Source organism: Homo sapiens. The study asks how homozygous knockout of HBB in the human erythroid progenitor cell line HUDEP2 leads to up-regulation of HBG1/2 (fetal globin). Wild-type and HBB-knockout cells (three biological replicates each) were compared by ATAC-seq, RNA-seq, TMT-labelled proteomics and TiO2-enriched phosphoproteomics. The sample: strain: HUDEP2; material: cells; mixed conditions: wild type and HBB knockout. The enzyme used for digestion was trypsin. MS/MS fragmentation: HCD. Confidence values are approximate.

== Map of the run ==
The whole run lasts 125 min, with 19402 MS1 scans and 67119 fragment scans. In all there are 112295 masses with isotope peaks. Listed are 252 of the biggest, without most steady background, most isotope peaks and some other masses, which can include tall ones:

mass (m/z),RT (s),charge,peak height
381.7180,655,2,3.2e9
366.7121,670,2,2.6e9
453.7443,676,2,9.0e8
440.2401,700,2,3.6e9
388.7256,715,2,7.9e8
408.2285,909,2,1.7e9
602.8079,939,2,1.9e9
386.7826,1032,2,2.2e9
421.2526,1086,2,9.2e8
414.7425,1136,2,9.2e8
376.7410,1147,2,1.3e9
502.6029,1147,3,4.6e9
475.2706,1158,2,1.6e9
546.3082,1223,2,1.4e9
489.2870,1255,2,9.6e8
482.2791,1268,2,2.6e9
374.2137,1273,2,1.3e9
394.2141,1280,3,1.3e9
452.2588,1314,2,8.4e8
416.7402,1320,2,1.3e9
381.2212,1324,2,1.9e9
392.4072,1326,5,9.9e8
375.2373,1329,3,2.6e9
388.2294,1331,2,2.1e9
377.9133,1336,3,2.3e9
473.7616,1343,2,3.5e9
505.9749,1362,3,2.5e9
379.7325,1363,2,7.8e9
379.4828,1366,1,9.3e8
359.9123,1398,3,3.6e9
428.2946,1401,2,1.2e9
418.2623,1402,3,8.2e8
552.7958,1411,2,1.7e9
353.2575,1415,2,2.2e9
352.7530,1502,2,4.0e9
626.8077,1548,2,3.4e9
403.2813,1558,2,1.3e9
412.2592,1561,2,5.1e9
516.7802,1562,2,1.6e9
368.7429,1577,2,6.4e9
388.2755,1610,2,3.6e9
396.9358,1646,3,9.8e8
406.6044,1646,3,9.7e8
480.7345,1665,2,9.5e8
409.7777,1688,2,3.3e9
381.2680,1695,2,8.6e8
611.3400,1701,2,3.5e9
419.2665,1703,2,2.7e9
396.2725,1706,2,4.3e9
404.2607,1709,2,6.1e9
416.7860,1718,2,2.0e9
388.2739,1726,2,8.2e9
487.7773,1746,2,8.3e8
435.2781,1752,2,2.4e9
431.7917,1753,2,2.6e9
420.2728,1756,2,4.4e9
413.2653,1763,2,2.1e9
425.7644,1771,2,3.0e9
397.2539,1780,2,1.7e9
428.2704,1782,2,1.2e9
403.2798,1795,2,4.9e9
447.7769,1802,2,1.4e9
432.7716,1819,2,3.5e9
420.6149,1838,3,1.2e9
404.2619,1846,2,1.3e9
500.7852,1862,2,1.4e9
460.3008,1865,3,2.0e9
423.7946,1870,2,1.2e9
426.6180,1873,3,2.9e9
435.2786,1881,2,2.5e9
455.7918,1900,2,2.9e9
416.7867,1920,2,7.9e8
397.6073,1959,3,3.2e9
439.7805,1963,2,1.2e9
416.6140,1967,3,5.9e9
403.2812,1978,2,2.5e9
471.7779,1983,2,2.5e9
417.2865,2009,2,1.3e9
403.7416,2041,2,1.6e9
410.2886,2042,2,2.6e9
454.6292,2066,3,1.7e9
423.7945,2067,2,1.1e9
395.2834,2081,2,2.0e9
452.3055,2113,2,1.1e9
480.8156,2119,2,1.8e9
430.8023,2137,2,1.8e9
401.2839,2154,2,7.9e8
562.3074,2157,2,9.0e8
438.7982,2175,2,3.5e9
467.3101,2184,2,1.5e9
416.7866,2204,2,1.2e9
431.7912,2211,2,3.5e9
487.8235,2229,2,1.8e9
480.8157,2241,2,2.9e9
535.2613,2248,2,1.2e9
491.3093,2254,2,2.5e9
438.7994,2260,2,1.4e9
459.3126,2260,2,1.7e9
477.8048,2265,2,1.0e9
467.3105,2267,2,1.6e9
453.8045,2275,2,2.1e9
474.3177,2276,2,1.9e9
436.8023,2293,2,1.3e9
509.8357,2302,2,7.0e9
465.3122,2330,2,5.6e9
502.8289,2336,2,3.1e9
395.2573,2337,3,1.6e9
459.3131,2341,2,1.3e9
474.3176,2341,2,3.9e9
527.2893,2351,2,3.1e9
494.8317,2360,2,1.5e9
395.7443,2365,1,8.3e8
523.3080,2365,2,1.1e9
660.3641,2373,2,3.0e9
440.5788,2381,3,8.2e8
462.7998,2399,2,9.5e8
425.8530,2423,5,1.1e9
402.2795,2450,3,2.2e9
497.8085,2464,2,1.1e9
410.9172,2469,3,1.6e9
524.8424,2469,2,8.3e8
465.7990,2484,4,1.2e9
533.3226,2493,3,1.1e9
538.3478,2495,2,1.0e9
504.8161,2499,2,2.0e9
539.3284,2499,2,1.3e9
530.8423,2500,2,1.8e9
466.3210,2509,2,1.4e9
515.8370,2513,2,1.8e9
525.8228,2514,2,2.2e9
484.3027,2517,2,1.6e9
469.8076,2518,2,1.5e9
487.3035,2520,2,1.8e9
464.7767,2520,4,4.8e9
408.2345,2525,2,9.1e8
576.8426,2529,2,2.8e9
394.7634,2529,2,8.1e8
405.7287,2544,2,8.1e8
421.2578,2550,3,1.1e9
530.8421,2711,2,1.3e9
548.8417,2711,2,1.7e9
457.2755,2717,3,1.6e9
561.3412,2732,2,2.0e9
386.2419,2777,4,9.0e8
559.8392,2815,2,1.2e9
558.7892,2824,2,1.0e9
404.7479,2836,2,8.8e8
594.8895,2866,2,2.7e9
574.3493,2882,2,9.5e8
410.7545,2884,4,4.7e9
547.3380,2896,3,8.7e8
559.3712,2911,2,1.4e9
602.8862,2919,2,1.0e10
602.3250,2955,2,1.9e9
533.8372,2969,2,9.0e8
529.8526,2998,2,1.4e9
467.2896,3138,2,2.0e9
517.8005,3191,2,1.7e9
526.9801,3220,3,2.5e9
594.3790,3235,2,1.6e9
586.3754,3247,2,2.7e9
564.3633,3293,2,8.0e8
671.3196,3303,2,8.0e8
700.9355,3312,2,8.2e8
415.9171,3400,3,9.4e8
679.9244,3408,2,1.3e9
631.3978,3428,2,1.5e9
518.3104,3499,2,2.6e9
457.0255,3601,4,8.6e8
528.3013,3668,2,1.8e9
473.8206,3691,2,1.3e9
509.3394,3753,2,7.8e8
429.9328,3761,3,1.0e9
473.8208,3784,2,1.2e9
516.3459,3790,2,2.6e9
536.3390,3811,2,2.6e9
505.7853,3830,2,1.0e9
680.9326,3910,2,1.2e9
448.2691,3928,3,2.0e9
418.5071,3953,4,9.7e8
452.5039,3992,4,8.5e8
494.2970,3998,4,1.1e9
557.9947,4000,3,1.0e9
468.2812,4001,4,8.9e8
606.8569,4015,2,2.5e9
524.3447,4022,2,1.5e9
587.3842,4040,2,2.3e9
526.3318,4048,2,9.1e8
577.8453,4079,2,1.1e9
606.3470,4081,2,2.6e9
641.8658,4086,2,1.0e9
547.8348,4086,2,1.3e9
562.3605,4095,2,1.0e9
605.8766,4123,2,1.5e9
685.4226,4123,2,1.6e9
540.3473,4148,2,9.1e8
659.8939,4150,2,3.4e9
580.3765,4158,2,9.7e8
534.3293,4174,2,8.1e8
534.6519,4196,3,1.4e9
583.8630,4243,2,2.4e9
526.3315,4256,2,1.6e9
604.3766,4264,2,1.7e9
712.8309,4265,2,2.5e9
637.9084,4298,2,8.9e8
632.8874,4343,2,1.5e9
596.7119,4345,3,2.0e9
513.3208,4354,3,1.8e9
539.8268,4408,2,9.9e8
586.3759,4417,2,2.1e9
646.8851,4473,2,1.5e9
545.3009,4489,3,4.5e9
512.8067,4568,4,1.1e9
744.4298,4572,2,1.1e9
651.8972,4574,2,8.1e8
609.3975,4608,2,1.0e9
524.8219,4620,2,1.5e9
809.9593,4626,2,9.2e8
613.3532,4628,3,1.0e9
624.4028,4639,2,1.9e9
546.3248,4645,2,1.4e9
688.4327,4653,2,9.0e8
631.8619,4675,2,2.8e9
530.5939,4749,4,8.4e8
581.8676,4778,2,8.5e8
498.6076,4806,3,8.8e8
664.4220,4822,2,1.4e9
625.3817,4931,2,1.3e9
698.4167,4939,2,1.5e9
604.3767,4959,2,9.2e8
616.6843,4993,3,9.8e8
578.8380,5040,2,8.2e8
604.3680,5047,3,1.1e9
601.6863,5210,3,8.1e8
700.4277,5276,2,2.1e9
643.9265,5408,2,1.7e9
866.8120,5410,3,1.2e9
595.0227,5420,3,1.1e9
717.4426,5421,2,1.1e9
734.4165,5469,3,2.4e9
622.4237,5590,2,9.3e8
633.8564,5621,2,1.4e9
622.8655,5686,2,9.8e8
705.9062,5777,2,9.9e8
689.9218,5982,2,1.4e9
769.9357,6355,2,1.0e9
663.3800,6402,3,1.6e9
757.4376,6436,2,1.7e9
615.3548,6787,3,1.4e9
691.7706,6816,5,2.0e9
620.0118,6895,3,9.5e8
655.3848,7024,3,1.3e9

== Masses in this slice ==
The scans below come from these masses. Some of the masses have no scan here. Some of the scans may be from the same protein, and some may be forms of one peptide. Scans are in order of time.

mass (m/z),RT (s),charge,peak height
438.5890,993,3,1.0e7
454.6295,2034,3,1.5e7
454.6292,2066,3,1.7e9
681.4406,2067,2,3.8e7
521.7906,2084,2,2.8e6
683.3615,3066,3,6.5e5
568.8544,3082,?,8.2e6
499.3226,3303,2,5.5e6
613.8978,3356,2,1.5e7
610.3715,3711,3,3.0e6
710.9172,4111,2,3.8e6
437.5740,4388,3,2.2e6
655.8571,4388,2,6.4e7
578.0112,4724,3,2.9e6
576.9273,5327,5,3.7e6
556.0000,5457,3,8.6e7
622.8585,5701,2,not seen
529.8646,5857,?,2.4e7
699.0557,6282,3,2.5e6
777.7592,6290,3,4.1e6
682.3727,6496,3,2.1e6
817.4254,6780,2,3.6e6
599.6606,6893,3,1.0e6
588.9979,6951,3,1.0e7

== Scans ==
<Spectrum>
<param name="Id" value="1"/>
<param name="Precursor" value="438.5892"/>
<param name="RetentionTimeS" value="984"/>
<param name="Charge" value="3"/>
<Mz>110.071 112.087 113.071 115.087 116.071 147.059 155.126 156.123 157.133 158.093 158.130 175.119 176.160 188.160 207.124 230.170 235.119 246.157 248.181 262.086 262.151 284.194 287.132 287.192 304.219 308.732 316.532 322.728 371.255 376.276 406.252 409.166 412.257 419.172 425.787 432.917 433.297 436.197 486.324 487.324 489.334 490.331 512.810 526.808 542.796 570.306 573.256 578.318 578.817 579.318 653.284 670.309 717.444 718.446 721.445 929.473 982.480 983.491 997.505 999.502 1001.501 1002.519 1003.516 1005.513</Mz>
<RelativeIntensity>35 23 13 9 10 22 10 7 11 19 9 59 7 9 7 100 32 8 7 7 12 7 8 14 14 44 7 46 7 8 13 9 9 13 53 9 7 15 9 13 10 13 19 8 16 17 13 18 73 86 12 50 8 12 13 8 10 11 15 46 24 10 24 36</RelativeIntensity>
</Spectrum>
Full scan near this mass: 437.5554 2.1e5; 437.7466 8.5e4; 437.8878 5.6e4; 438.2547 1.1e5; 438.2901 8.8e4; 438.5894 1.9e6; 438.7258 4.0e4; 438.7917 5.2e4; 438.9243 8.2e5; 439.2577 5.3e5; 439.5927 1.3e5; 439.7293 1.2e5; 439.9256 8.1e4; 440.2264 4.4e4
Annotated peaks:
m/z 110.071: imm. H
m/z 112.087: imm. R-17
m/z 158.093: y1-17
m/z 175.119: y1
m/z 230.170: whole tag
m/z 262.151: y2
m/z 287.132: y4^2
m/z 287.192: b1
m/z 322.728: b2^2
m/z 371.255: b3^2
m/z 409.166: internal PHC[+71.0371]
m/z 419.172: y3-17
m/z 432.917: precursor-17^3
m/z 436.197: y3
m/z 526.808: b5^2
m/z 573.256: y4
m/z 653.284: y5-17
m/z 670.309: y5
Top hit: [+229.1629]-GK[+229.1629]PHC[+71.0371]SR, probability 90%

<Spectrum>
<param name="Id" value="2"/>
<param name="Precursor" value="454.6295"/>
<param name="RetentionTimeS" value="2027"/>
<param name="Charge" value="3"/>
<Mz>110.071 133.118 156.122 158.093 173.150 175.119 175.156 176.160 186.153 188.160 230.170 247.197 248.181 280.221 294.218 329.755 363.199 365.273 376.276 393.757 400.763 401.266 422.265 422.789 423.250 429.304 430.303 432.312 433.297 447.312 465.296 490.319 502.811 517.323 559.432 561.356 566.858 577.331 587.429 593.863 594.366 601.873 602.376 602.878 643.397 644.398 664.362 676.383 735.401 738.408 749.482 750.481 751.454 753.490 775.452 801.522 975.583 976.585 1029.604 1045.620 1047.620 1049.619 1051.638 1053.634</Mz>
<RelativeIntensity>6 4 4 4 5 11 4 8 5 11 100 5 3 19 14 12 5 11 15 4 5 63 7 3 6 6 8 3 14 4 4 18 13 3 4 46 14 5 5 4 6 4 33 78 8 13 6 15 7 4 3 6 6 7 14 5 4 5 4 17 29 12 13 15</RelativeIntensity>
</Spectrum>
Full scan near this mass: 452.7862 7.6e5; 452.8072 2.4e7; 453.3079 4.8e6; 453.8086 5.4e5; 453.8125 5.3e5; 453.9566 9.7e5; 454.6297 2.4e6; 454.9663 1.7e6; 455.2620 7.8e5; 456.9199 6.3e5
Annotated peaks:
m/z 230.170: whole tag
m/z 294.218: b1^2
m/z 376.276: y1
m/z 401.266: b3^2
m/z 433.297: y2
m/z 465.296: b5^2
m/z 490.319: y3
m/z 559.432: a1
m/z 561.356: y4
m/z 587.429: b1
m/z 676.383: y5
m/z 775.452: y6
m/z 801.522: b3
Top hit: (+229.16)-K(+229.16)VDAGGK(+229.16), probability 99%

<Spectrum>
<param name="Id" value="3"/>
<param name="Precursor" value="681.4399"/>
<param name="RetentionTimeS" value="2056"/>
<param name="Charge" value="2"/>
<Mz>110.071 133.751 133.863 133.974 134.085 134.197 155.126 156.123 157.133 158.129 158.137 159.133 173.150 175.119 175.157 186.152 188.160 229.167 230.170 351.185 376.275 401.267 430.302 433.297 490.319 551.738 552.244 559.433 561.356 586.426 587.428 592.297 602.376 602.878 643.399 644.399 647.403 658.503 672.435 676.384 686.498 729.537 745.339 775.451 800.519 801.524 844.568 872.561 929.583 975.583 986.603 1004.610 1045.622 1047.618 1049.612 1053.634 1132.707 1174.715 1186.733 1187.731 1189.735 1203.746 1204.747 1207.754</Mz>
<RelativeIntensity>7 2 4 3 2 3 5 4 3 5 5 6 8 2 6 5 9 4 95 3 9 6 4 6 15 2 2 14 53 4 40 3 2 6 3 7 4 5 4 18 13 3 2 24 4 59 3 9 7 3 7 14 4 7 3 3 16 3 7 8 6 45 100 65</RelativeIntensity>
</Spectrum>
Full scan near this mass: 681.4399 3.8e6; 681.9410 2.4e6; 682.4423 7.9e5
Same neutral mass as scan 2, at another charge and at about the same time. Recurring here: scan 2's b1, b3, y1, y2, y3, y4, y5 and y6.
Annotated peaks:
m/z 230.170: whole tag
m/z 376.275: y1
m/z 433.297: y2
m/z 490.319: y3
m/z 559.433: a1
m/z 561.356: y4
m/z 587.428: b1
m/z 658.503: a2
m/z 672.435: precursor-18^2
m/z 676.384: y5
m/z 686.498: b2
m/z 775.451: y6
m/z 801.524: b3
m/z 844.568: a4
m/z 872.561: b4
m/z 929.583: b5
m/z 986.603: b6
Top hit: (+229.16)-K(+229.16)VDAGGK(+229.16), probability 99%

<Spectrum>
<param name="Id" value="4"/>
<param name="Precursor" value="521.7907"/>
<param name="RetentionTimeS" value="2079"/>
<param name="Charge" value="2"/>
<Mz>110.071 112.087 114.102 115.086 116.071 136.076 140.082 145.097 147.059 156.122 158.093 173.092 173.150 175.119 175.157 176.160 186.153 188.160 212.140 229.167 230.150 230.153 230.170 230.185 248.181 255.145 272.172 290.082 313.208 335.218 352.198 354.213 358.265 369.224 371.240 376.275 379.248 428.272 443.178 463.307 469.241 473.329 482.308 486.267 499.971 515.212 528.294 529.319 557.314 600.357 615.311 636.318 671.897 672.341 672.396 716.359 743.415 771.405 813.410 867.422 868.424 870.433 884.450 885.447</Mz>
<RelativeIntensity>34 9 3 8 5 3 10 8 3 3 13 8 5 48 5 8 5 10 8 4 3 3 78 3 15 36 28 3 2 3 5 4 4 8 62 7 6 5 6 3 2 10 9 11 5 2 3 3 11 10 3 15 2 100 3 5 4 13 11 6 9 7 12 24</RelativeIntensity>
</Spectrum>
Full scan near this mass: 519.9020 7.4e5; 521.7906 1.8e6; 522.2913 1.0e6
Annotated peaks:
m/z 112.087: imm. R-17
m/z 158.093: y1-17
m/z 175.119: y1
m/z 230.170: whole tag
m/z 255.145: y2-17
m/z 272.172: y2
m/z 354.213: y3-17
m/z 371.240: y3
m/z 428.272: b2
m/z 469.241: y4-17
m/z 486.267: y4
m/z 529.319: a3
m/z 557.314: b3
m/z 615.311: y5
m/z 672.341: b4
m/z 716.359: y6
m/z 743.415: a5
m/z 771.405: b5
Top hit: (+229.16)-PTEDVPR, probability 99%

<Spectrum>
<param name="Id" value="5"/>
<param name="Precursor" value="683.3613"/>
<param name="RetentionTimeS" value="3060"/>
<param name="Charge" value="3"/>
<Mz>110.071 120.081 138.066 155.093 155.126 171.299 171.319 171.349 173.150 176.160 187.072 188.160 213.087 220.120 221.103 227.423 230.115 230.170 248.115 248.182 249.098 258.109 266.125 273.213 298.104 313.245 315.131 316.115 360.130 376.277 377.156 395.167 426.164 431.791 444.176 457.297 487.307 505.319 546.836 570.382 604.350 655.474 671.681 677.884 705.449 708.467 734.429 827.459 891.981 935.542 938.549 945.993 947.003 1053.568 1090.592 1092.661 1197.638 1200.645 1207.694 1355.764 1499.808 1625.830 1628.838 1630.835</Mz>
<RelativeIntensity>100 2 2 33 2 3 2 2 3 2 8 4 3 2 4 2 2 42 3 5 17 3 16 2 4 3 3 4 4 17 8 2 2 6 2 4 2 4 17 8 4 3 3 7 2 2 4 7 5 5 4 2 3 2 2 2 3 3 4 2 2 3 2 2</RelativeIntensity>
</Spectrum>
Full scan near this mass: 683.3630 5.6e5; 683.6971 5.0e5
Annotated peaks:
m/z 110.071: imm. H
m/z 120.081: imm. F
m/z 187.072: internal EG
m/z 230.115: internal QE-28
m/z 230.170: whole tag
m/z 248.115: b2-18
m/z 249.098: b2-17
m/z 258.109: internal QE
m/z 266.125: b2
m/z 298.104: internal EGE-18
m/z 315.131: internal QEG
m/z 316.115: internal EGE
m/z 376.277: y1
m/z 377.156: b3-18
m/z 395.167: b3
m/z 431.791: y3^2
m/z 444.176: internal QEGE
m/z 487.307: y2-18
m/z 505.319: y2
m/z 546.836: y5^2
m/z 604.350: y6^2
m/z 677.884: y7^2
m/z 734.429: y8^2
m/z 827.459: y10^2
m/z 891.981: y11^2
m/z 947.003: y12-18^2
m/z 1092.661: y5
m/z 1207.694: y6
Top hit: HQEGEIFDTEK(+229.16)EK(+229.16), probability 99%

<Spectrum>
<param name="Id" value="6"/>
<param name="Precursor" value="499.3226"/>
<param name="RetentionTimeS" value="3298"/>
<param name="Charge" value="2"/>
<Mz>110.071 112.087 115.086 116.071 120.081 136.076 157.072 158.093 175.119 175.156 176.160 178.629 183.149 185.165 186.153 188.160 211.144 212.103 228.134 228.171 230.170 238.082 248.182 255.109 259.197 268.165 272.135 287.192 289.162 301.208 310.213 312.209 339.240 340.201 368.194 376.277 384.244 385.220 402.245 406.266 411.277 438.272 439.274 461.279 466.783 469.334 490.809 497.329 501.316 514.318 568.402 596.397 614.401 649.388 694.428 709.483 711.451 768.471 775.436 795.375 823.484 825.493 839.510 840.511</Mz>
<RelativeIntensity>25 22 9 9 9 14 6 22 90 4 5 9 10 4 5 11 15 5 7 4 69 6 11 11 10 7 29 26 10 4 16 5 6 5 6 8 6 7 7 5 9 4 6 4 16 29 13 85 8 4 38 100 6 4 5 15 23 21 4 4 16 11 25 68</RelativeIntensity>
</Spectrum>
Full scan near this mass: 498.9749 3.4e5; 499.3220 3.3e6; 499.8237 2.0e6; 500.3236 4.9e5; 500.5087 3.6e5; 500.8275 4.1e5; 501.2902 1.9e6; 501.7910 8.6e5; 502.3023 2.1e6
Annotated peaks:
m/z 112.087: imm. R-17
m/z 158.093: y1-17
m/z 175.119: y1
m/z 183.149: internal PL-28
m/z 211.144: internal PL
m/z 228.134: internal LN
m/z 230.170: whole tag
m/z 259.197: a1
m/z 272.135: y2-17
m/z 287.192: b1
m/z 289.162: y2
m/z 310.213: internal PLV
m/z 384.244: b2
m/z 385.220: y3-17
m/z 402.245: y3
m/z 469.334: a3
m/z 490.809: precursor-17^2
m/z 497.329: b3
m/z 501.316: y4
m/z 568.402: a4
m/z 596.397: b4
m/z 614.401: y5
m/z 694.428: y6-17
m/z 709.483: b5
m/z 711.451: y6
Top hit: (+229.16)-GPLVLNR, probability 65%; else (+229.16)-GPLVINR, probability 30%

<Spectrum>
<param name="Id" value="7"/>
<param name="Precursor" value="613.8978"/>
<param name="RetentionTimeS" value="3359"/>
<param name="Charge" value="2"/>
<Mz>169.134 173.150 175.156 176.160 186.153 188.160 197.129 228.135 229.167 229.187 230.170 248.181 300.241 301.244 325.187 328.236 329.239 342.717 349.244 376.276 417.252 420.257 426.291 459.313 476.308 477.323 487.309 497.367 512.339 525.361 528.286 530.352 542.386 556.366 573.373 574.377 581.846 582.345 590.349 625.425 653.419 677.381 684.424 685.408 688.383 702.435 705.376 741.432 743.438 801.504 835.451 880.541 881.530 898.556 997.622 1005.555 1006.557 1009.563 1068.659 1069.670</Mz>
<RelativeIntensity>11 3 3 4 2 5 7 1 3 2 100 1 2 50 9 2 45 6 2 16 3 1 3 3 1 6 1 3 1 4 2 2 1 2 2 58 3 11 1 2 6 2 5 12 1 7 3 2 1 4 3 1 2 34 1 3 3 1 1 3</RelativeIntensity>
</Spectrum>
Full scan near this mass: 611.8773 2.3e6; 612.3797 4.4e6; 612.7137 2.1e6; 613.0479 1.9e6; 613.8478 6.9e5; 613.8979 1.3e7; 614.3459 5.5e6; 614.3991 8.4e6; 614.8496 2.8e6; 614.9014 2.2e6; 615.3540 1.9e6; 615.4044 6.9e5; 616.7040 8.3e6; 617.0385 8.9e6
Annotated peaks:
m/z 169.134: internal PV-28
m/z 197.129: internal PV
m/z 228.135: internal VQ
m/z 230.170: whole tag
m/z 301.244: a1
m/z 325.187: internal PVQ
m/z 329.239: b1
m/z 342.717: y4-18^2
m/z 376.276: y1
m/z 426.291: b2
m/z 459.313: y2-18
m/z 477.323: y2
m/z 497.367: a3
m/z 525.361: b3
m/z 556.366: y3-18
m/z 574.377: y3
m/z 625.425: a4
m/z 653.419: b4
m/z 684.424: y4-18
m/z 685.408: y4-17
m/z 702.435: y4
m/z 801.504: y5
m/z 880.541: y6-18
m/z 881.530: y6-17
m/z 898.556: y6
Top hit: (+229.16)-VPVQPTK(+229.16), probability 99%

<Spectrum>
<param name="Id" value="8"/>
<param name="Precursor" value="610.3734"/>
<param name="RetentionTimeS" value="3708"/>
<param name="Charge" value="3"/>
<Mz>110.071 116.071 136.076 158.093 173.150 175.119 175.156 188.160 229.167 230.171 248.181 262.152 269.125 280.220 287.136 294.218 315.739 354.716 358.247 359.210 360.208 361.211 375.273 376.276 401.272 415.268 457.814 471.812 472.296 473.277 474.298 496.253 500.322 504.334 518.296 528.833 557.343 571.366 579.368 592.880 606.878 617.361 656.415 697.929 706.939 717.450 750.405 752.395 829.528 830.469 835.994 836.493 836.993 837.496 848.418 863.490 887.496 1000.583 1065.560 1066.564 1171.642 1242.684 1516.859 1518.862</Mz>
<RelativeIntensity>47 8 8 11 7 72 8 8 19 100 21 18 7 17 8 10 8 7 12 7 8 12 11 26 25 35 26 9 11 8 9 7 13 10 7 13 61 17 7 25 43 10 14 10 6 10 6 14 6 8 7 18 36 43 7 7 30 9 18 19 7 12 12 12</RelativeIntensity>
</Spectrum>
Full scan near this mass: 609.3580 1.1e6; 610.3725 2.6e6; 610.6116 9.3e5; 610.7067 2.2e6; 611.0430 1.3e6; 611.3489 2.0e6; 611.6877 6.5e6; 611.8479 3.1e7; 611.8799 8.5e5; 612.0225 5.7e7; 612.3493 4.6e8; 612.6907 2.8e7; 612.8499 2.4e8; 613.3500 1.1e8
Annotated peaks:
m/z 158.093: y1-17
m/z 175.119: y1
m/z 230.171: whole tag
m/z 287.136: y2-17
m/z 294.218: b1^2
m/z 358.247: b3^2
m/z 415.268: b4^2
m/z 471.812: b5^2
m/z 500.322: b6^2
m/z 518.296: y4
m/z 528.833: b7^2
m/z 557.343: b8^2
m/z 606.878: b9^2
m/z 617.361: y5
m/z 656.415: b10^2
m/z 697.929: b11-18^2
m/z 706.939: b11^2
m/z 829.528: b4
m/z 830.469: y8
m/z 887.496: y9
m/z 1000.583: y10
m/z 1171.642: y12
m/z 1242.684: y13
Top hit: (+229.16)-K(+229.16)AGNLGGGVVTIER, probability 99%

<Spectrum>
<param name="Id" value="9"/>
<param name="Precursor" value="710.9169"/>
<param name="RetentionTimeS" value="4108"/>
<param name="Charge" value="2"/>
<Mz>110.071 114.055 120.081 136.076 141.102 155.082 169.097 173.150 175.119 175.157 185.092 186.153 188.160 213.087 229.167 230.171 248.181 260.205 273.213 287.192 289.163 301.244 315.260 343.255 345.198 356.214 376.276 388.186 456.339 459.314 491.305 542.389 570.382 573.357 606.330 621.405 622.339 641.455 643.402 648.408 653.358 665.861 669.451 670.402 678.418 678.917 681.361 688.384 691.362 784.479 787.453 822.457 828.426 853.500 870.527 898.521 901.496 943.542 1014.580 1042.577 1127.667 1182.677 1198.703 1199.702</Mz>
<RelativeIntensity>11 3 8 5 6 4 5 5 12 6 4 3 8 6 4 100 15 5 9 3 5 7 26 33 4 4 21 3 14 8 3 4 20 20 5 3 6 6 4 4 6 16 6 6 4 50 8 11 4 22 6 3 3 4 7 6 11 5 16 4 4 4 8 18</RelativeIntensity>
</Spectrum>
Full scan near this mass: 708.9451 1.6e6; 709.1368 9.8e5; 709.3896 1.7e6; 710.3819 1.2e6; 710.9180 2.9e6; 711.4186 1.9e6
Annotated peaks:
m/z 230.171: whole tag
m/z 315.260: a1
m/z 343.255: b1
m/z 376.276: y1
m/z 456.339: b2
m/z 459.314: y2-64
m/z 542.389: a3
m/z 570.382: b3
m/z 573.357: y3-64
m/z 641.455: a4
m/z 669.451: b4
m/z 678.917: precursor-64^2
m/z 688.384: y4-64
m/z 784.479: b5
m/z 787.453: y5-64
m/z 870.527: a6
m/z 898.521: b6
m/z 901.496: y6-64
m/z 1014.580: y7-64
Top hit: (+229.16)-ILNVDNM(+15.99)K(+229.16), probability 99%

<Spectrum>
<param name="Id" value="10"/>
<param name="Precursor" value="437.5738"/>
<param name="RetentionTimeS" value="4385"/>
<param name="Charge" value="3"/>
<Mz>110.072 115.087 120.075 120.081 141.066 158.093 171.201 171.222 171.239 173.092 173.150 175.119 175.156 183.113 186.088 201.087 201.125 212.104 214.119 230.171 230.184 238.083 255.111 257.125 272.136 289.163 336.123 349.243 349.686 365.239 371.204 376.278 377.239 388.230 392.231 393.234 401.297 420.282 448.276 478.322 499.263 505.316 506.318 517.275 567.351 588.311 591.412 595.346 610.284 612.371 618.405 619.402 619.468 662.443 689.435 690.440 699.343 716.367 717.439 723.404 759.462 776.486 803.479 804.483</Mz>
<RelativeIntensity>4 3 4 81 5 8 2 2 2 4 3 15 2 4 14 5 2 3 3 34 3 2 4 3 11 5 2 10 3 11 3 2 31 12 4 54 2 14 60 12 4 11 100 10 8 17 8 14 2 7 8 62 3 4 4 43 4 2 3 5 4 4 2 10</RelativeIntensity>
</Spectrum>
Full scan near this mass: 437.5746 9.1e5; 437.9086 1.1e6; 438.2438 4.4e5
Annotated peaks:
m/z 120.081: imm. F
m/z 158.093: y1-17
m/z 173.092: internal AE-28
m/z 175.119: y1
m/z 201.087: internal AE
m/z 214.119: internal VN
m/z 230.171: whole tag
m/z 272.136: y2-17
m/z 289.163: y2
m/z 349.243: a1
m/z 349.686: y6-18^2
m/z 371.204: y3-17
m/z 377.239: b1
m/z 388.230: y3
m/z 420.282: a2
m/z 448.276: b2
m/z 499.263: y4-18
m/z 517.275: y4
m/z 567.351: a3
m/z 588.311: y5
m/z 595.346: b3
m/z 699.343: y6-17
m/z 716.367: y6
m/z 723.404: b4
Top hit: (+229.16)-FAFQAEVNR, probability 99%

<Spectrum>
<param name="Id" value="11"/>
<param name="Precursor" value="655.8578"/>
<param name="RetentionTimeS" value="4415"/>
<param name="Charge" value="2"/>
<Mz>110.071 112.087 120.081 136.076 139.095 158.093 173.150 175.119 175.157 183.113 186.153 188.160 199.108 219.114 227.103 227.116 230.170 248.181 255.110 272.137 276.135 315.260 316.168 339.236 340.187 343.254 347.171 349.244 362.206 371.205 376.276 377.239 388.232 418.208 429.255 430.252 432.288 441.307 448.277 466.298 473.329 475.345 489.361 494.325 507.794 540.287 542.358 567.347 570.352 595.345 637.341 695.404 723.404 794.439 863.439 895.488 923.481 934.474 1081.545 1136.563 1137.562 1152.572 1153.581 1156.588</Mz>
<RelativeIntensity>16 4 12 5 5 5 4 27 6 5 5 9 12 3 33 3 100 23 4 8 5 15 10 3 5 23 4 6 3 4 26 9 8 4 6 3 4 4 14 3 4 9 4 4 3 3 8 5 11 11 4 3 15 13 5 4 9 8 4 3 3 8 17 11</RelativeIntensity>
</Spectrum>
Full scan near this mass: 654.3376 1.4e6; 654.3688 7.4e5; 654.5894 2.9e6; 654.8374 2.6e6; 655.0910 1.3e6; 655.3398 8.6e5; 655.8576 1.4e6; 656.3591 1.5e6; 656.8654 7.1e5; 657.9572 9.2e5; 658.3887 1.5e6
The same neutral mass as scan 10, in a different charge state. The peaks in common include scan 10's b1, b2, b3, b4, y1 and y3.
Annotated peaks:
m/z 112.087: imm. R-17
m/z 120.081: imm. F
m/z 158.093: y1-17
m/z 175.119: y1
m/z 230.170: whole tag
m/z 272.137: y2-17
m/z 347.171: internal AFQ
m/z 349.244: a1
m/z 371.205: y3-17
m/z 377.239: b1
m/z 388.232: y3
m/z 418.208: internal AFQA
m/z 448.277: b2
m/z 567.347: a3
m/z 595.345: b3
m/z 695.404: a4
m/z 723.404: b4
m/z 794.439: b5
m/z 863.439: y7
m/z 895.488: a6
m/z 923.481: b6
m/z 934.474: y8
Top hit: (+229.16)-FAFQAEVNR, probability 99%

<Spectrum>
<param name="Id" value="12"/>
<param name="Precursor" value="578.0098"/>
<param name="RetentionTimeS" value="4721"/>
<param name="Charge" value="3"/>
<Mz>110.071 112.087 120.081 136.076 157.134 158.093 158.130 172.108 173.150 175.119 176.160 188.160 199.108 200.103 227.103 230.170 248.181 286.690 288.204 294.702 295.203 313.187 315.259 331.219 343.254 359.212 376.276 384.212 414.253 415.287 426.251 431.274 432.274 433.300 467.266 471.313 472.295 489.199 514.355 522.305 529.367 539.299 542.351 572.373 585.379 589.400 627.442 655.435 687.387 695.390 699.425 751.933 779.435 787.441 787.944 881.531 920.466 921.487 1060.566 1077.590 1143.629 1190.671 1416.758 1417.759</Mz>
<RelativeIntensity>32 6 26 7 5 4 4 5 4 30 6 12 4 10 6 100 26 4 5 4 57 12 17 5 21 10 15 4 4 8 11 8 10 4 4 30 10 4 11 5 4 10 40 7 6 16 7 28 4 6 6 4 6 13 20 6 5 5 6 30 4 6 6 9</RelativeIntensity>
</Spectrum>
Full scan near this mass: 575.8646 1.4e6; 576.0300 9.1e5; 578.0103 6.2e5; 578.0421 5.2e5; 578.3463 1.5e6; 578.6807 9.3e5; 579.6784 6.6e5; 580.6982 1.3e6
Annotated peaks:
m/z 112.087: imm. R-17
m/z 120.081: imm. F
m/z 158.093: y1-17
m/z 172.108: internal QA-28
m/z 175.119: y1
m/z 199.108: internal PE-28
m/z 200.103: internal QA
m/z 227.103: internal PE
m/z 230.170: whole tag
m/z 286.690: y3-17^2
m/z 295.203: y3^2
m/z 313.187: internal QAL
m/z 315.259: a1
m/z 343.254: b1
m/z 415.287: internal GK(+229.16)
m/z 426.251: y5^2
m/z 471.313: b2
m/z 489.199: internal PEFD
m/z 514.355: a3
m/z 539.299: y7^2
m/z 542.351: b3
m/z 572.373: y3-17
m/z 589.400: y3
m/z 627.442: a4
m/z 655.435: b4
m/z 695.390: y10^2
m/z 881.531: b6
m/z 1060.566: y7-17
m/z 1077.590: y7
m/z 1143.629: b8
m/z 1190.671: y8
Top hit: (+229.16)-IQALPEFDGK(+229.16)R, probability 99%

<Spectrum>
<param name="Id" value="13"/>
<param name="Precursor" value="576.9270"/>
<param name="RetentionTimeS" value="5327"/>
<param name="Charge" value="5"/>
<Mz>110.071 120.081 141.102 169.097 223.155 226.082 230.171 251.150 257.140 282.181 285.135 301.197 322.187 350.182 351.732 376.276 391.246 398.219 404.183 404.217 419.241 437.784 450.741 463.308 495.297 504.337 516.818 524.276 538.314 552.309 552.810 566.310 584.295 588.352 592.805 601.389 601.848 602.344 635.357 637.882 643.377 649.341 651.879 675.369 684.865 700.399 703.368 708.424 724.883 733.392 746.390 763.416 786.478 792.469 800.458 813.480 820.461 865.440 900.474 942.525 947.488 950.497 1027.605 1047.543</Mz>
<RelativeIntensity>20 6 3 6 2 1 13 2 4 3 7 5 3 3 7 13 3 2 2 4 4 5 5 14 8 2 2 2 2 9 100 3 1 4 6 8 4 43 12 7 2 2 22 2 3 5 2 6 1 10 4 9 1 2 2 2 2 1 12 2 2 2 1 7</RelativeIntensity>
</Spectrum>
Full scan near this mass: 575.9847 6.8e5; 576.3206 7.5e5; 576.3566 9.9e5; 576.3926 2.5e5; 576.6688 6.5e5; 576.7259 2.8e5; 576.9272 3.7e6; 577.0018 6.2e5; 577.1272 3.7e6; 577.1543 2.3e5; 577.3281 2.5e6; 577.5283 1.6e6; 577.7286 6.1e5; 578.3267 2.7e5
Annotated peaks:
m/z 110.071: imm. H
m/z 120.081: imm. F
m/z 141.102: internal PA-28
m/z 169.097: internal PA
m/z 223.155: y2-18^2
m/z 230.171: whole tag
m/z 251.150: internal LH
m/z 257.140: internal HF-28
m/z 282.181: internal LPA
m/z 285.135: internal HF
m/z 322.187: internal ALH
m/z 376.276: y1
m/z 398.219: internal LHF
m/z 404.217: b1
m/z 419.241: internal PALH
m/z 437.784: b3^2
m/z 450.741: y6^2
m/z 463.308: y2
m/z 495.297: b4^2
m/z 524.276: y7^2
m/z 552.810: b5^2
m/z 566.310: internal PALHF
m/z 584.295: y8-17^2
m/z 592.805: y8^2
m/z 602.344: b6^2
m/z 635.357: y4
m/z 649.341: y9^2
m/z 651.879: b7^2
m/z 684.865: y10^2
m/z 703.368: internal PALHFH
m/z 708.424: b8^2
m/z 724.883: y11-17^2
m/z 733.392: y11^2
m/z 746.390: y5-17
m/z 763.416: y5
m/z 792.469: b10^2
m/z 900.474: y6
m/z 1047.543: y7
Top hit: [+229.1629]-C[+71.0371]LK[+229.1629]DDVVLPALHFHQGDSK[+229.1629], probability 90%

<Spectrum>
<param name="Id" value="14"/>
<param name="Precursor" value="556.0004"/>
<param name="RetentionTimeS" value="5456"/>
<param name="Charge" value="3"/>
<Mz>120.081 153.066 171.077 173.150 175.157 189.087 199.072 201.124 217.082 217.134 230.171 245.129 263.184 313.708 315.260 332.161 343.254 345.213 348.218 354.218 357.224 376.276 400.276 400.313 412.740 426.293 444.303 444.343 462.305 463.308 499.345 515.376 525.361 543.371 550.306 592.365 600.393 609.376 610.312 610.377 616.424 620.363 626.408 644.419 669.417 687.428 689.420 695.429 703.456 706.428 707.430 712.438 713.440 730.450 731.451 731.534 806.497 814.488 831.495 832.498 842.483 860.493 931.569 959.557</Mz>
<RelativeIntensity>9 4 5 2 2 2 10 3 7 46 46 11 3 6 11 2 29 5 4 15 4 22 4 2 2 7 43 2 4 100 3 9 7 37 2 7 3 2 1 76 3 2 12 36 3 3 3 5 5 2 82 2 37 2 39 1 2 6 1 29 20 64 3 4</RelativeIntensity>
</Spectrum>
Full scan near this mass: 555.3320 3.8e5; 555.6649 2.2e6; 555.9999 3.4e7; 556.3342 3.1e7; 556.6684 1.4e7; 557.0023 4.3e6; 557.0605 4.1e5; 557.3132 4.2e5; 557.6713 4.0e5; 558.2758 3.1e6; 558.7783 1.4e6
Annotated peaks:
m/z 120.081: imm. F
m/z 171.077: internal TS-18
m/z 189.087: internal TS
m/z 199.072: internal SE-18
m/z 201.124: internal TV
m/z 217.082: internal SE
m/z 217.134: internal PF-28
m/z 230.171: whole tag
m/z 245.129: internal PF
m/z 315.260: a1
m/z 332.161: internal PFS
m/z 343.254: b1
m/z 345.213: y4-18^2
m/z 354.218: y4^2
m/z 376.276: y1
m/z 426.293: b2-18
m/z 444.303: b2
m/z 463.308: y2
m/z 515.376: a3
m/z 525.361: b3-18
m/z 543.371: b3
m/z 592.365: y3-18
m/z 610.377: y3
m/z 616.424: a4
m/z 626.408: b4-18
m/z 644.419: b4
m/z 689.420: y4-18
m/z 703.456: a5
m/z 707.430: y4
m/z 713.440: b5-18
m/z 731.451: b5
m/z 806.497: y5
m/z 832.498: a6
m/z 842.483: b6-18
m/z 860.493: b6
m/z 931.569: a7
m/z 959.557: b7
Top hit: (+229.16)-ITVTSEVPFSK(+229.16), probability 99%

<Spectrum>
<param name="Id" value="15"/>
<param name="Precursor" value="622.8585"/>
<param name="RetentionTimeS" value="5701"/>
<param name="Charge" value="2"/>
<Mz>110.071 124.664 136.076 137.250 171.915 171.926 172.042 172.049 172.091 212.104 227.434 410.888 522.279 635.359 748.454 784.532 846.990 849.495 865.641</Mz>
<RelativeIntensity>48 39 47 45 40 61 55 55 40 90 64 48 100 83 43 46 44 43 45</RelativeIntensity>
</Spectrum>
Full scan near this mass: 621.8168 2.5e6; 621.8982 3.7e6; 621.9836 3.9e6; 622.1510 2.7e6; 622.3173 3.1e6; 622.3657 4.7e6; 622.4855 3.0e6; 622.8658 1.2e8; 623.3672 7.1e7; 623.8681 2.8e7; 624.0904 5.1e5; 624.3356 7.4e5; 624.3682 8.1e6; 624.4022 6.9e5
Annotated peaks: no assignments
Top hit: unassigned

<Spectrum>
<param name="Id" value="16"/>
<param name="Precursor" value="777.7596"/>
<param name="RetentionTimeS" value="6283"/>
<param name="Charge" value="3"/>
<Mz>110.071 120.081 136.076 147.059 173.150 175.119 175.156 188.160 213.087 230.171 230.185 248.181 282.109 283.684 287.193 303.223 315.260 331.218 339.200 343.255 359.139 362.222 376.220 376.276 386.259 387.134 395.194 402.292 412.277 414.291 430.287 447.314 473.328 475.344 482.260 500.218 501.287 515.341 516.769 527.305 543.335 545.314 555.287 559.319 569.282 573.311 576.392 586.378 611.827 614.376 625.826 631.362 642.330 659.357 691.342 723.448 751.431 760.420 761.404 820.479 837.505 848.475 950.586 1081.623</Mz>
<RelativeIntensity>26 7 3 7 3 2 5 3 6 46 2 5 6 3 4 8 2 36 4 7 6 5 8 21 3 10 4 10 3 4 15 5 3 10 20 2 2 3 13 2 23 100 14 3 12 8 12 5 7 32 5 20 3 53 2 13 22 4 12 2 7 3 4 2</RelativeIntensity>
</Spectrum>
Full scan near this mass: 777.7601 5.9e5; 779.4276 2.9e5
Annotated peaks:
m/z 110.071: imm. H
m/z 120.081: imm. F
m/z 230.171: whole tag
m/z 315.260: a1
m/z 343.255: b1
m/z 376.220: b5^2
m/z 376.276: y1
m/z 387.134: internal PDC[+71.0371]
m/z 414.291: b2
m/z 475.344: y2
m/z 482.260: b7^2
m/z 500.218: internal PDC[+71.0371]L
m/z 515.341: a3
m/z 543.335: b3
m/z 569.282: b8^2
m/z 576.392: y3
m/z 586.378: a4
m/z 614.376: b4
m/z 625.826: b9^2
m/z 691.342: b10^2
m/z 751.431: b5
m/z 820.479: y5-17
m/z 837.505: y5
m/z 848.475: b6
m/z 950.586: y6
m/z 1081.623: y7
Top hit: [+229.1629]-LAEAHPDC[+71.0371]LMLNFTVK[+229.1629], probability 90%

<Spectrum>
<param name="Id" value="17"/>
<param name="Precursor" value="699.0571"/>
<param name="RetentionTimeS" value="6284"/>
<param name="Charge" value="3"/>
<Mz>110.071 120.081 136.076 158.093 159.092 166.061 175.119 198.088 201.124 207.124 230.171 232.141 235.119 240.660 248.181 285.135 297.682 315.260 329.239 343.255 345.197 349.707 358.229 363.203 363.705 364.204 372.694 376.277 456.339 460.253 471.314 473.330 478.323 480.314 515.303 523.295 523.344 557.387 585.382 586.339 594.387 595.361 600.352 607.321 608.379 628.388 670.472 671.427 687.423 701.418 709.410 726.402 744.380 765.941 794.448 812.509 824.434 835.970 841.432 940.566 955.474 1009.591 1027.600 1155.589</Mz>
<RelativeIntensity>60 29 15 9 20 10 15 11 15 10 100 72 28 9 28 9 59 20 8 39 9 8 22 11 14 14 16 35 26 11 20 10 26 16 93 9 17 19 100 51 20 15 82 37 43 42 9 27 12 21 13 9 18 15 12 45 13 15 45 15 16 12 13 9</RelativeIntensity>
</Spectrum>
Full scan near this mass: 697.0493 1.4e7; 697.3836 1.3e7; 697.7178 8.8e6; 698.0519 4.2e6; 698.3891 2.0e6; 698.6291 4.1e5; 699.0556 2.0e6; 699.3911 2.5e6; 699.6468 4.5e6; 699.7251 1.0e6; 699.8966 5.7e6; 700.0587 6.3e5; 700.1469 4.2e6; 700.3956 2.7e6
Annotated peaks:
m/z 110.071: imm. H
m/z 120.081: imm. F
m/z 158.093: y1-17
m/z 175.119: y1
m/z 230.171: whole tag
m/z 232.141: y2
m/z 358.229: b1
m/z 372.694: y6^2
m/z 460.253: y4
m/z 471.314: b2
m/z 600.352: b3
m/z 607.321: y5
m/z 744.380: y6
m/z 812.509: b5
m/z 841.432: y7
m/z 940.566: b6
m/z 955.474: y8
m/z 1009.591: b7-18
m/z 1027.600: b7
m/z 1155.589: y10
Top hit: (+229.16)-QLEVLQSINPHFLDGR, probability 99%

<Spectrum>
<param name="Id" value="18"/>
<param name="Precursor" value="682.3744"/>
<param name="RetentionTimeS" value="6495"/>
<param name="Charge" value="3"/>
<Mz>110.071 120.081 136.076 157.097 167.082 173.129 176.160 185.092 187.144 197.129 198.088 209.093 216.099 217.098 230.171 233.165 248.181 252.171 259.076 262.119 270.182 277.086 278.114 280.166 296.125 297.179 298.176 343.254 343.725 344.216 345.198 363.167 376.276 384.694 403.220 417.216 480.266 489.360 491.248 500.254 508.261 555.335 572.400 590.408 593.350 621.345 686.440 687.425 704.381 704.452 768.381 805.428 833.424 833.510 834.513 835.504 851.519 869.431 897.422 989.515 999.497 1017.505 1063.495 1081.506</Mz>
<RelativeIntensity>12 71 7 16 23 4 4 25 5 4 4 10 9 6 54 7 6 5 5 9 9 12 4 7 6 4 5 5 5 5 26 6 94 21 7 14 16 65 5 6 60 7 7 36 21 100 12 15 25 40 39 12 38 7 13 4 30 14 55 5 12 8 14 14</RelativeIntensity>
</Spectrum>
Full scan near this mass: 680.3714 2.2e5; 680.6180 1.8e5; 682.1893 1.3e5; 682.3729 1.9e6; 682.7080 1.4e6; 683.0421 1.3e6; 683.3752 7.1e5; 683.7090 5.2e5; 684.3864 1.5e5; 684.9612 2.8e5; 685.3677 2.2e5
Annotated peaks:
m/z 120.081: imm. F
m/z 136.076: imm. Y
m/z 157.097: internal PS-28
m/z 167.082: internal PS-18
m/z 185.092: internal PS
m/z 198.088: internal NT-18
m/z 216.099: internal NT
m/z 230.171: whole tag
m/z 259.076: internal M(+15.99)E-18
m/z 262.119: internal FN
m/z 277.086: internal M(+15.99)E
m/z 280.166: internal PSI-18
m/z 298.176: internal PSI
m/z 343.725: y4-18^2
m/z 344.216: y4-17^2
m/z 345.198: b1
m/z 363.167: internal FNT
m/z 376.276: y1
m/z 480.266: a2
m/z 489.360: y2
m/z 508.261: b2
m/z 572.400: y3-18
m/z 590.408: y3
m/z 593.350: a3
m/z 621.345: b3
m/z 686.440: y4-18
m/z 687.425: y4-17
m/z 704.381: b4-64
m/z 704.452: y4
m/z 768.381: b4
m/z 833.424: b5-64
m/z 833.510: y5-18
m/z 851.519: y5
m/z 869.431: a5
m/z 897.422: b5
m/z 1017.505: b7-64
m/z 1063.495: b7-18
m/z 1081.506: b7
Top hit: (+229.16)-DYIM(+15.99)EPSIFNTLK(+229.16), probability 99%

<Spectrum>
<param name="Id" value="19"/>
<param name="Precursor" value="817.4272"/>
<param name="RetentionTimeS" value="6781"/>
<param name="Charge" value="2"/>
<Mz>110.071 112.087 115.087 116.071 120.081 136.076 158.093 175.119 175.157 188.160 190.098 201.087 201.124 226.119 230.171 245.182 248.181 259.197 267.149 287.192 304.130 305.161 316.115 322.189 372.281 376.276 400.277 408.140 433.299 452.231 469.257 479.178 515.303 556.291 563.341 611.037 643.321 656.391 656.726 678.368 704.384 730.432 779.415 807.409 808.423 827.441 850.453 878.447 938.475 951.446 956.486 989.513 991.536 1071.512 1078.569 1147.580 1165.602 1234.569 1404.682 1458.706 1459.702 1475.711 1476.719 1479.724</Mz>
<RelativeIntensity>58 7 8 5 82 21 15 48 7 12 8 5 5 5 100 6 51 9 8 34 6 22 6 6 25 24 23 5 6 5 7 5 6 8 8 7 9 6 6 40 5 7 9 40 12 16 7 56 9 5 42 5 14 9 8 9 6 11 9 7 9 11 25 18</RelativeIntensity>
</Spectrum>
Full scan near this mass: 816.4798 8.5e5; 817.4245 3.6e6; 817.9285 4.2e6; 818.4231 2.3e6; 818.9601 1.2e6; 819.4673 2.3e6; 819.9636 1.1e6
Annotated peaks:
m/z 112.087: imm. R-17
m/z 120.081: imm. F
m/z 136.076: imm. Y
m/z 158.093: y1-17
m/z 175.119: y1
m/z 201.087: internal EA
m/z 201.124: internal IS
m/z 230.171: whole tag
m/z 259.197: a1
m/z 287.192: b1
m/z 305.161: y2-17
m/z 316.115: internal DEA
m/z 322.189: y2
m/z 372.281: a2
m/z 400.277: b2
m/z 408.140: internal YDE
m/z 452.231: y3-17
m/z 469.257: y3
m/z 479.178: internal YDEA
m/z 556.291: y4
m/z 563.341: b3
m/z 643.321: y5
m/z 678.368: b4
m/z 779.415: a5
m/z 807.409: b5
m/z 808.423: precursor-18^2
m/z 827.441: y7
m/z 850.453: a6
m/z 878.447: b6
m/z 938.475: y8-18
m/z 956.486: y8
m/z 991.536: b7
m/z 1071.512: y9
m/z 1078.569: b8
m/z 1147.580: b9-18
m/z 1165.602: b9
m/z 1234.569: y10
Top hit: (+229.16)-GIYDEAISSFFR, probability 99%

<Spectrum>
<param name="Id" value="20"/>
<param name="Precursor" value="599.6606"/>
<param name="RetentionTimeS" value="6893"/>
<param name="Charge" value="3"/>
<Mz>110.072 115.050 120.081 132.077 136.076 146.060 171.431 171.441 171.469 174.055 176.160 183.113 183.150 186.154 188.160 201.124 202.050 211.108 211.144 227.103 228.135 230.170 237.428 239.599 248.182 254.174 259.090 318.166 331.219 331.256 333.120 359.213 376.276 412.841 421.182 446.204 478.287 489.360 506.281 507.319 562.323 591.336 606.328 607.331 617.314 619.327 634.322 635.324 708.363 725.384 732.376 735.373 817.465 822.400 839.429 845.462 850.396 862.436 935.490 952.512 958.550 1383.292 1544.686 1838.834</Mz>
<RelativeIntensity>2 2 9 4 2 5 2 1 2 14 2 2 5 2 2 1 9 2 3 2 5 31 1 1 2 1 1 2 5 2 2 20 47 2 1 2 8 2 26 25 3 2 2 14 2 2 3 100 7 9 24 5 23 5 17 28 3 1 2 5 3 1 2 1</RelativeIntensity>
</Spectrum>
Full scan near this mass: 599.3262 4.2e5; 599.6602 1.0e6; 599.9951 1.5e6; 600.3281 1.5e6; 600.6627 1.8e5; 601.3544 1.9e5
Annotated peaks:
m/z 120.081: imm. F
m/z 183.150: internal PL-28
m/z 211.144: internal PL
m/z 227.103: internal EP
m/z 228.135: internal LN
m/z 230.170: whole tag
m/z 331.219: a1
m/z 333.120: internal NW(+31.99)
m/z 359.213: b1
m/z 376.276: y1
m/z 446.204: internal LNW(+31.99)
m/z 478.287: a2
m/z 506.281: b2
m/z 507.319: y2
m/z 607.331: a3
m/z 617.314: b3-18
m/z 635.324: b3
m/z 708.363: y3-17
m/z 725.384: y3
m/z 732.376: b4
m/z 817.465: a5
m/z 822.400: y4-17
m/z 839.429: y4
m/z 845.462: b5
m/z 935.490: y5-17
m/z 952.512: y5
m/z 958.550: b6
Top hit: (+229.16)-EFEPLLNW(+31.99)MK(+229.16), probability 90%

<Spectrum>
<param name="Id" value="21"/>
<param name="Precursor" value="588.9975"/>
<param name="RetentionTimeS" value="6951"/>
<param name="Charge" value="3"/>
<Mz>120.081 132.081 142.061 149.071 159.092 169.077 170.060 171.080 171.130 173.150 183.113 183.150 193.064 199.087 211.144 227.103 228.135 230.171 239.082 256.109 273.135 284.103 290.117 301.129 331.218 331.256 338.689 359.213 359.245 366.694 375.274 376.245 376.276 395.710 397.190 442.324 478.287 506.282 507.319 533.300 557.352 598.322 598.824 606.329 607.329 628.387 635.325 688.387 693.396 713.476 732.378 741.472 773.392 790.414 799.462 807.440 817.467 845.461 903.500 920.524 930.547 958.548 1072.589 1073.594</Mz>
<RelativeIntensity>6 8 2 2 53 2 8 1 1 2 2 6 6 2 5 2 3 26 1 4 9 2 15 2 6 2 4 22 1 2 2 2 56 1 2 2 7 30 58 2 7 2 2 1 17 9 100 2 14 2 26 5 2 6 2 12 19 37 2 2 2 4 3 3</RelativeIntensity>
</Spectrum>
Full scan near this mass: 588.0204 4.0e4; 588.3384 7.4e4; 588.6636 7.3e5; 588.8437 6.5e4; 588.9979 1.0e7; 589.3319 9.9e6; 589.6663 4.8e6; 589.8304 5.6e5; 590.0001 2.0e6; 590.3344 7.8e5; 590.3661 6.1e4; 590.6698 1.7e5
Compared with scan 20, the neutral mass is about 31.99 Da lighter. Recurring here: scan 20's b1, b2, b3, b4, b5, b6, y1 and y2. Shifted by that mass: that scan's y3 to 693.396, y4 to 807.440, y5 to 920.524.
Annotated peaks:
m/z 120.081: imm. F
m/z 159.092: imm. W
m/z 183.150: internal PL-28
m/z 211.144: internal PL
m/z 227.103: internal EP
m/z 228.135: internal LN
m/z 230.171: whole tag
m/z 273.135: internal NW-28
m/z 301.129: internal NW
m/z 331.218: a1
m/z 338.689: y3-17^2
m/z 359.213: b1
m/z 376.276: y1
m/z 395.710: y4-17^2
m/z 478.287: a2
m/z 506.282: b2
m/z 507.319: y2
m/z 607.329: a3
m/z 635.325: b3
m/z 693.396: y3
m/z 732.378: b4
m/z 790.414: y4-17
m/z 807.440: y4
m/z 817.467: a5
m/z 845.461: b5
m/z 903.500: y5-17
m/z 920.524: y5
m/z 930.547: a6
m/z 958.548: b6
m/z 1072.589: b7
m/z 1073.594: b7 isotope
Top hit: (+229.16)-EFEPLLNWMK(+229.16), probability 99%

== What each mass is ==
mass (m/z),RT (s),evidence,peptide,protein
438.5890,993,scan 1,[+229.1629]-GK[+229.1629]PHC[+71.0371]SR,RPL6
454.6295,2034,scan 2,(+229.16)-K(+229.16)VDAGGK(+229.16),RPL6
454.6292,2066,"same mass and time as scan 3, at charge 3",(+229.16)-K(+229.16)VDAGGK(+229.16),RPL6
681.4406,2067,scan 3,(+229.16)-K(+229.16)VDAGGK(+229.16),RPL6
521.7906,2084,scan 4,(+229.16)-PTEDVPR,RPL6
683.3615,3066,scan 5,HQEGEIFDTEK(+229.16)EK(+229.16),RPL6
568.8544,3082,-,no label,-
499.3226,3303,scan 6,(+229.16)-GPLVLNR (I or L uncertain),RPL6 (or a close relative)
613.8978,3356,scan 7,(+229.16)-VPVQPTK(+229.16),CCNB2
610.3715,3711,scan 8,(+229.16)-K(+229.16)AGNLGGGVVTIER,RPL22
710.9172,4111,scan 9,(+229.16)-ILNVDNM(+15.99)K(+229.16),TBC1D15
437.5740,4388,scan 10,(+229.16)-FAFQAEVNR,HSP90B1
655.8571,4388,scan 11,(+229.16)-FAFQAEVNR,HSP90B1
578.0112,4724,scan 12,(+229.16)-IQALPEFDGK(+229.16)R,HSP90B1 (or a close relative)
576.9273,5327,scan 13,[+229.1629]-C[+71.0371]LK[+229.1629]DDVVLPALHFHQGDSK[+229.1629],TBC1D15
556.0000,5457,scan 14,(+229.16)-ITVTSEVPFSK(+229.16),RPL22
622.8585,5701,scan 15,no label,-
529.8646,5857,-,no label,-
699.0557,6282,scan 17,(+229.16)-QLEVLQSINPHFLDGR,CCNB2
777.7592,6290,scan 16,[+229.1629]-LAEAHPDC[+71.0371]LMLNFTVK[+229.1629],NELFCD
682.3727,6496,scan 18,(+229.16)-DYIM(+15.99)EPSIFNTLK(+229.16),NELFCD
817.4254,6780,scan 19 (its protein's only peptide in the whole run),(+229.16)-GIYDEAISSFFR,TUBE1 (rests on one peptide)
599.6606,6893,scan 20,(+229.16)-EFEPLLNW(+31.99)MK(+229.16),HSP90B1
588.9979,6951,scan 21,(+229.16)-EFEPLLNWMK(+229.16),HSP90B1

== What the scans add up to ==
- Scans 1, 2, 3, 4, 5 and 6: 5 peptides of Large ribosomal subunit protein eL6 (RPL6, Q02878). These scans cover residues 20-26, 40-46, 117-123, 177-183 and 227-239 of its 288 residues. 1 of the peptides could also come from a close relative.
- Scans 7 and 17: 2 peptides of G2/mitotic-specific cyclin-B2 (CCNB2, O95067). These scans cover residues 58-64 and 144-159 of its 398 residues.
- Scans 8 and 14: 2 peptides of Large ribosomal subunit protein eL22 (RPL22, P35268). These scans cover residues 52-65 and 70-80 of its 128 residues.
- Scans 9 and 13: 2 peptides of TBC1 domain family member 15 (TBC1D15, Q8TC07). These scans cover residues 153-171 and 332-339 of its 691 residues.
- Scans 10, 11, 12, 20 and 21: 3 peptides of Endoplasmin (HSP90B1, P14625). These scans cover residues 76-84, 577-587 and 614-623 of its 803 residues. 1 of the peptides could also come from a close relative.
- Scans 16 and 18: 2 peptides of Negative elongation factor C/D (NELFCD, Q8IXH7). These scans cover residues 55-67 and 162-177 of its 590 residues.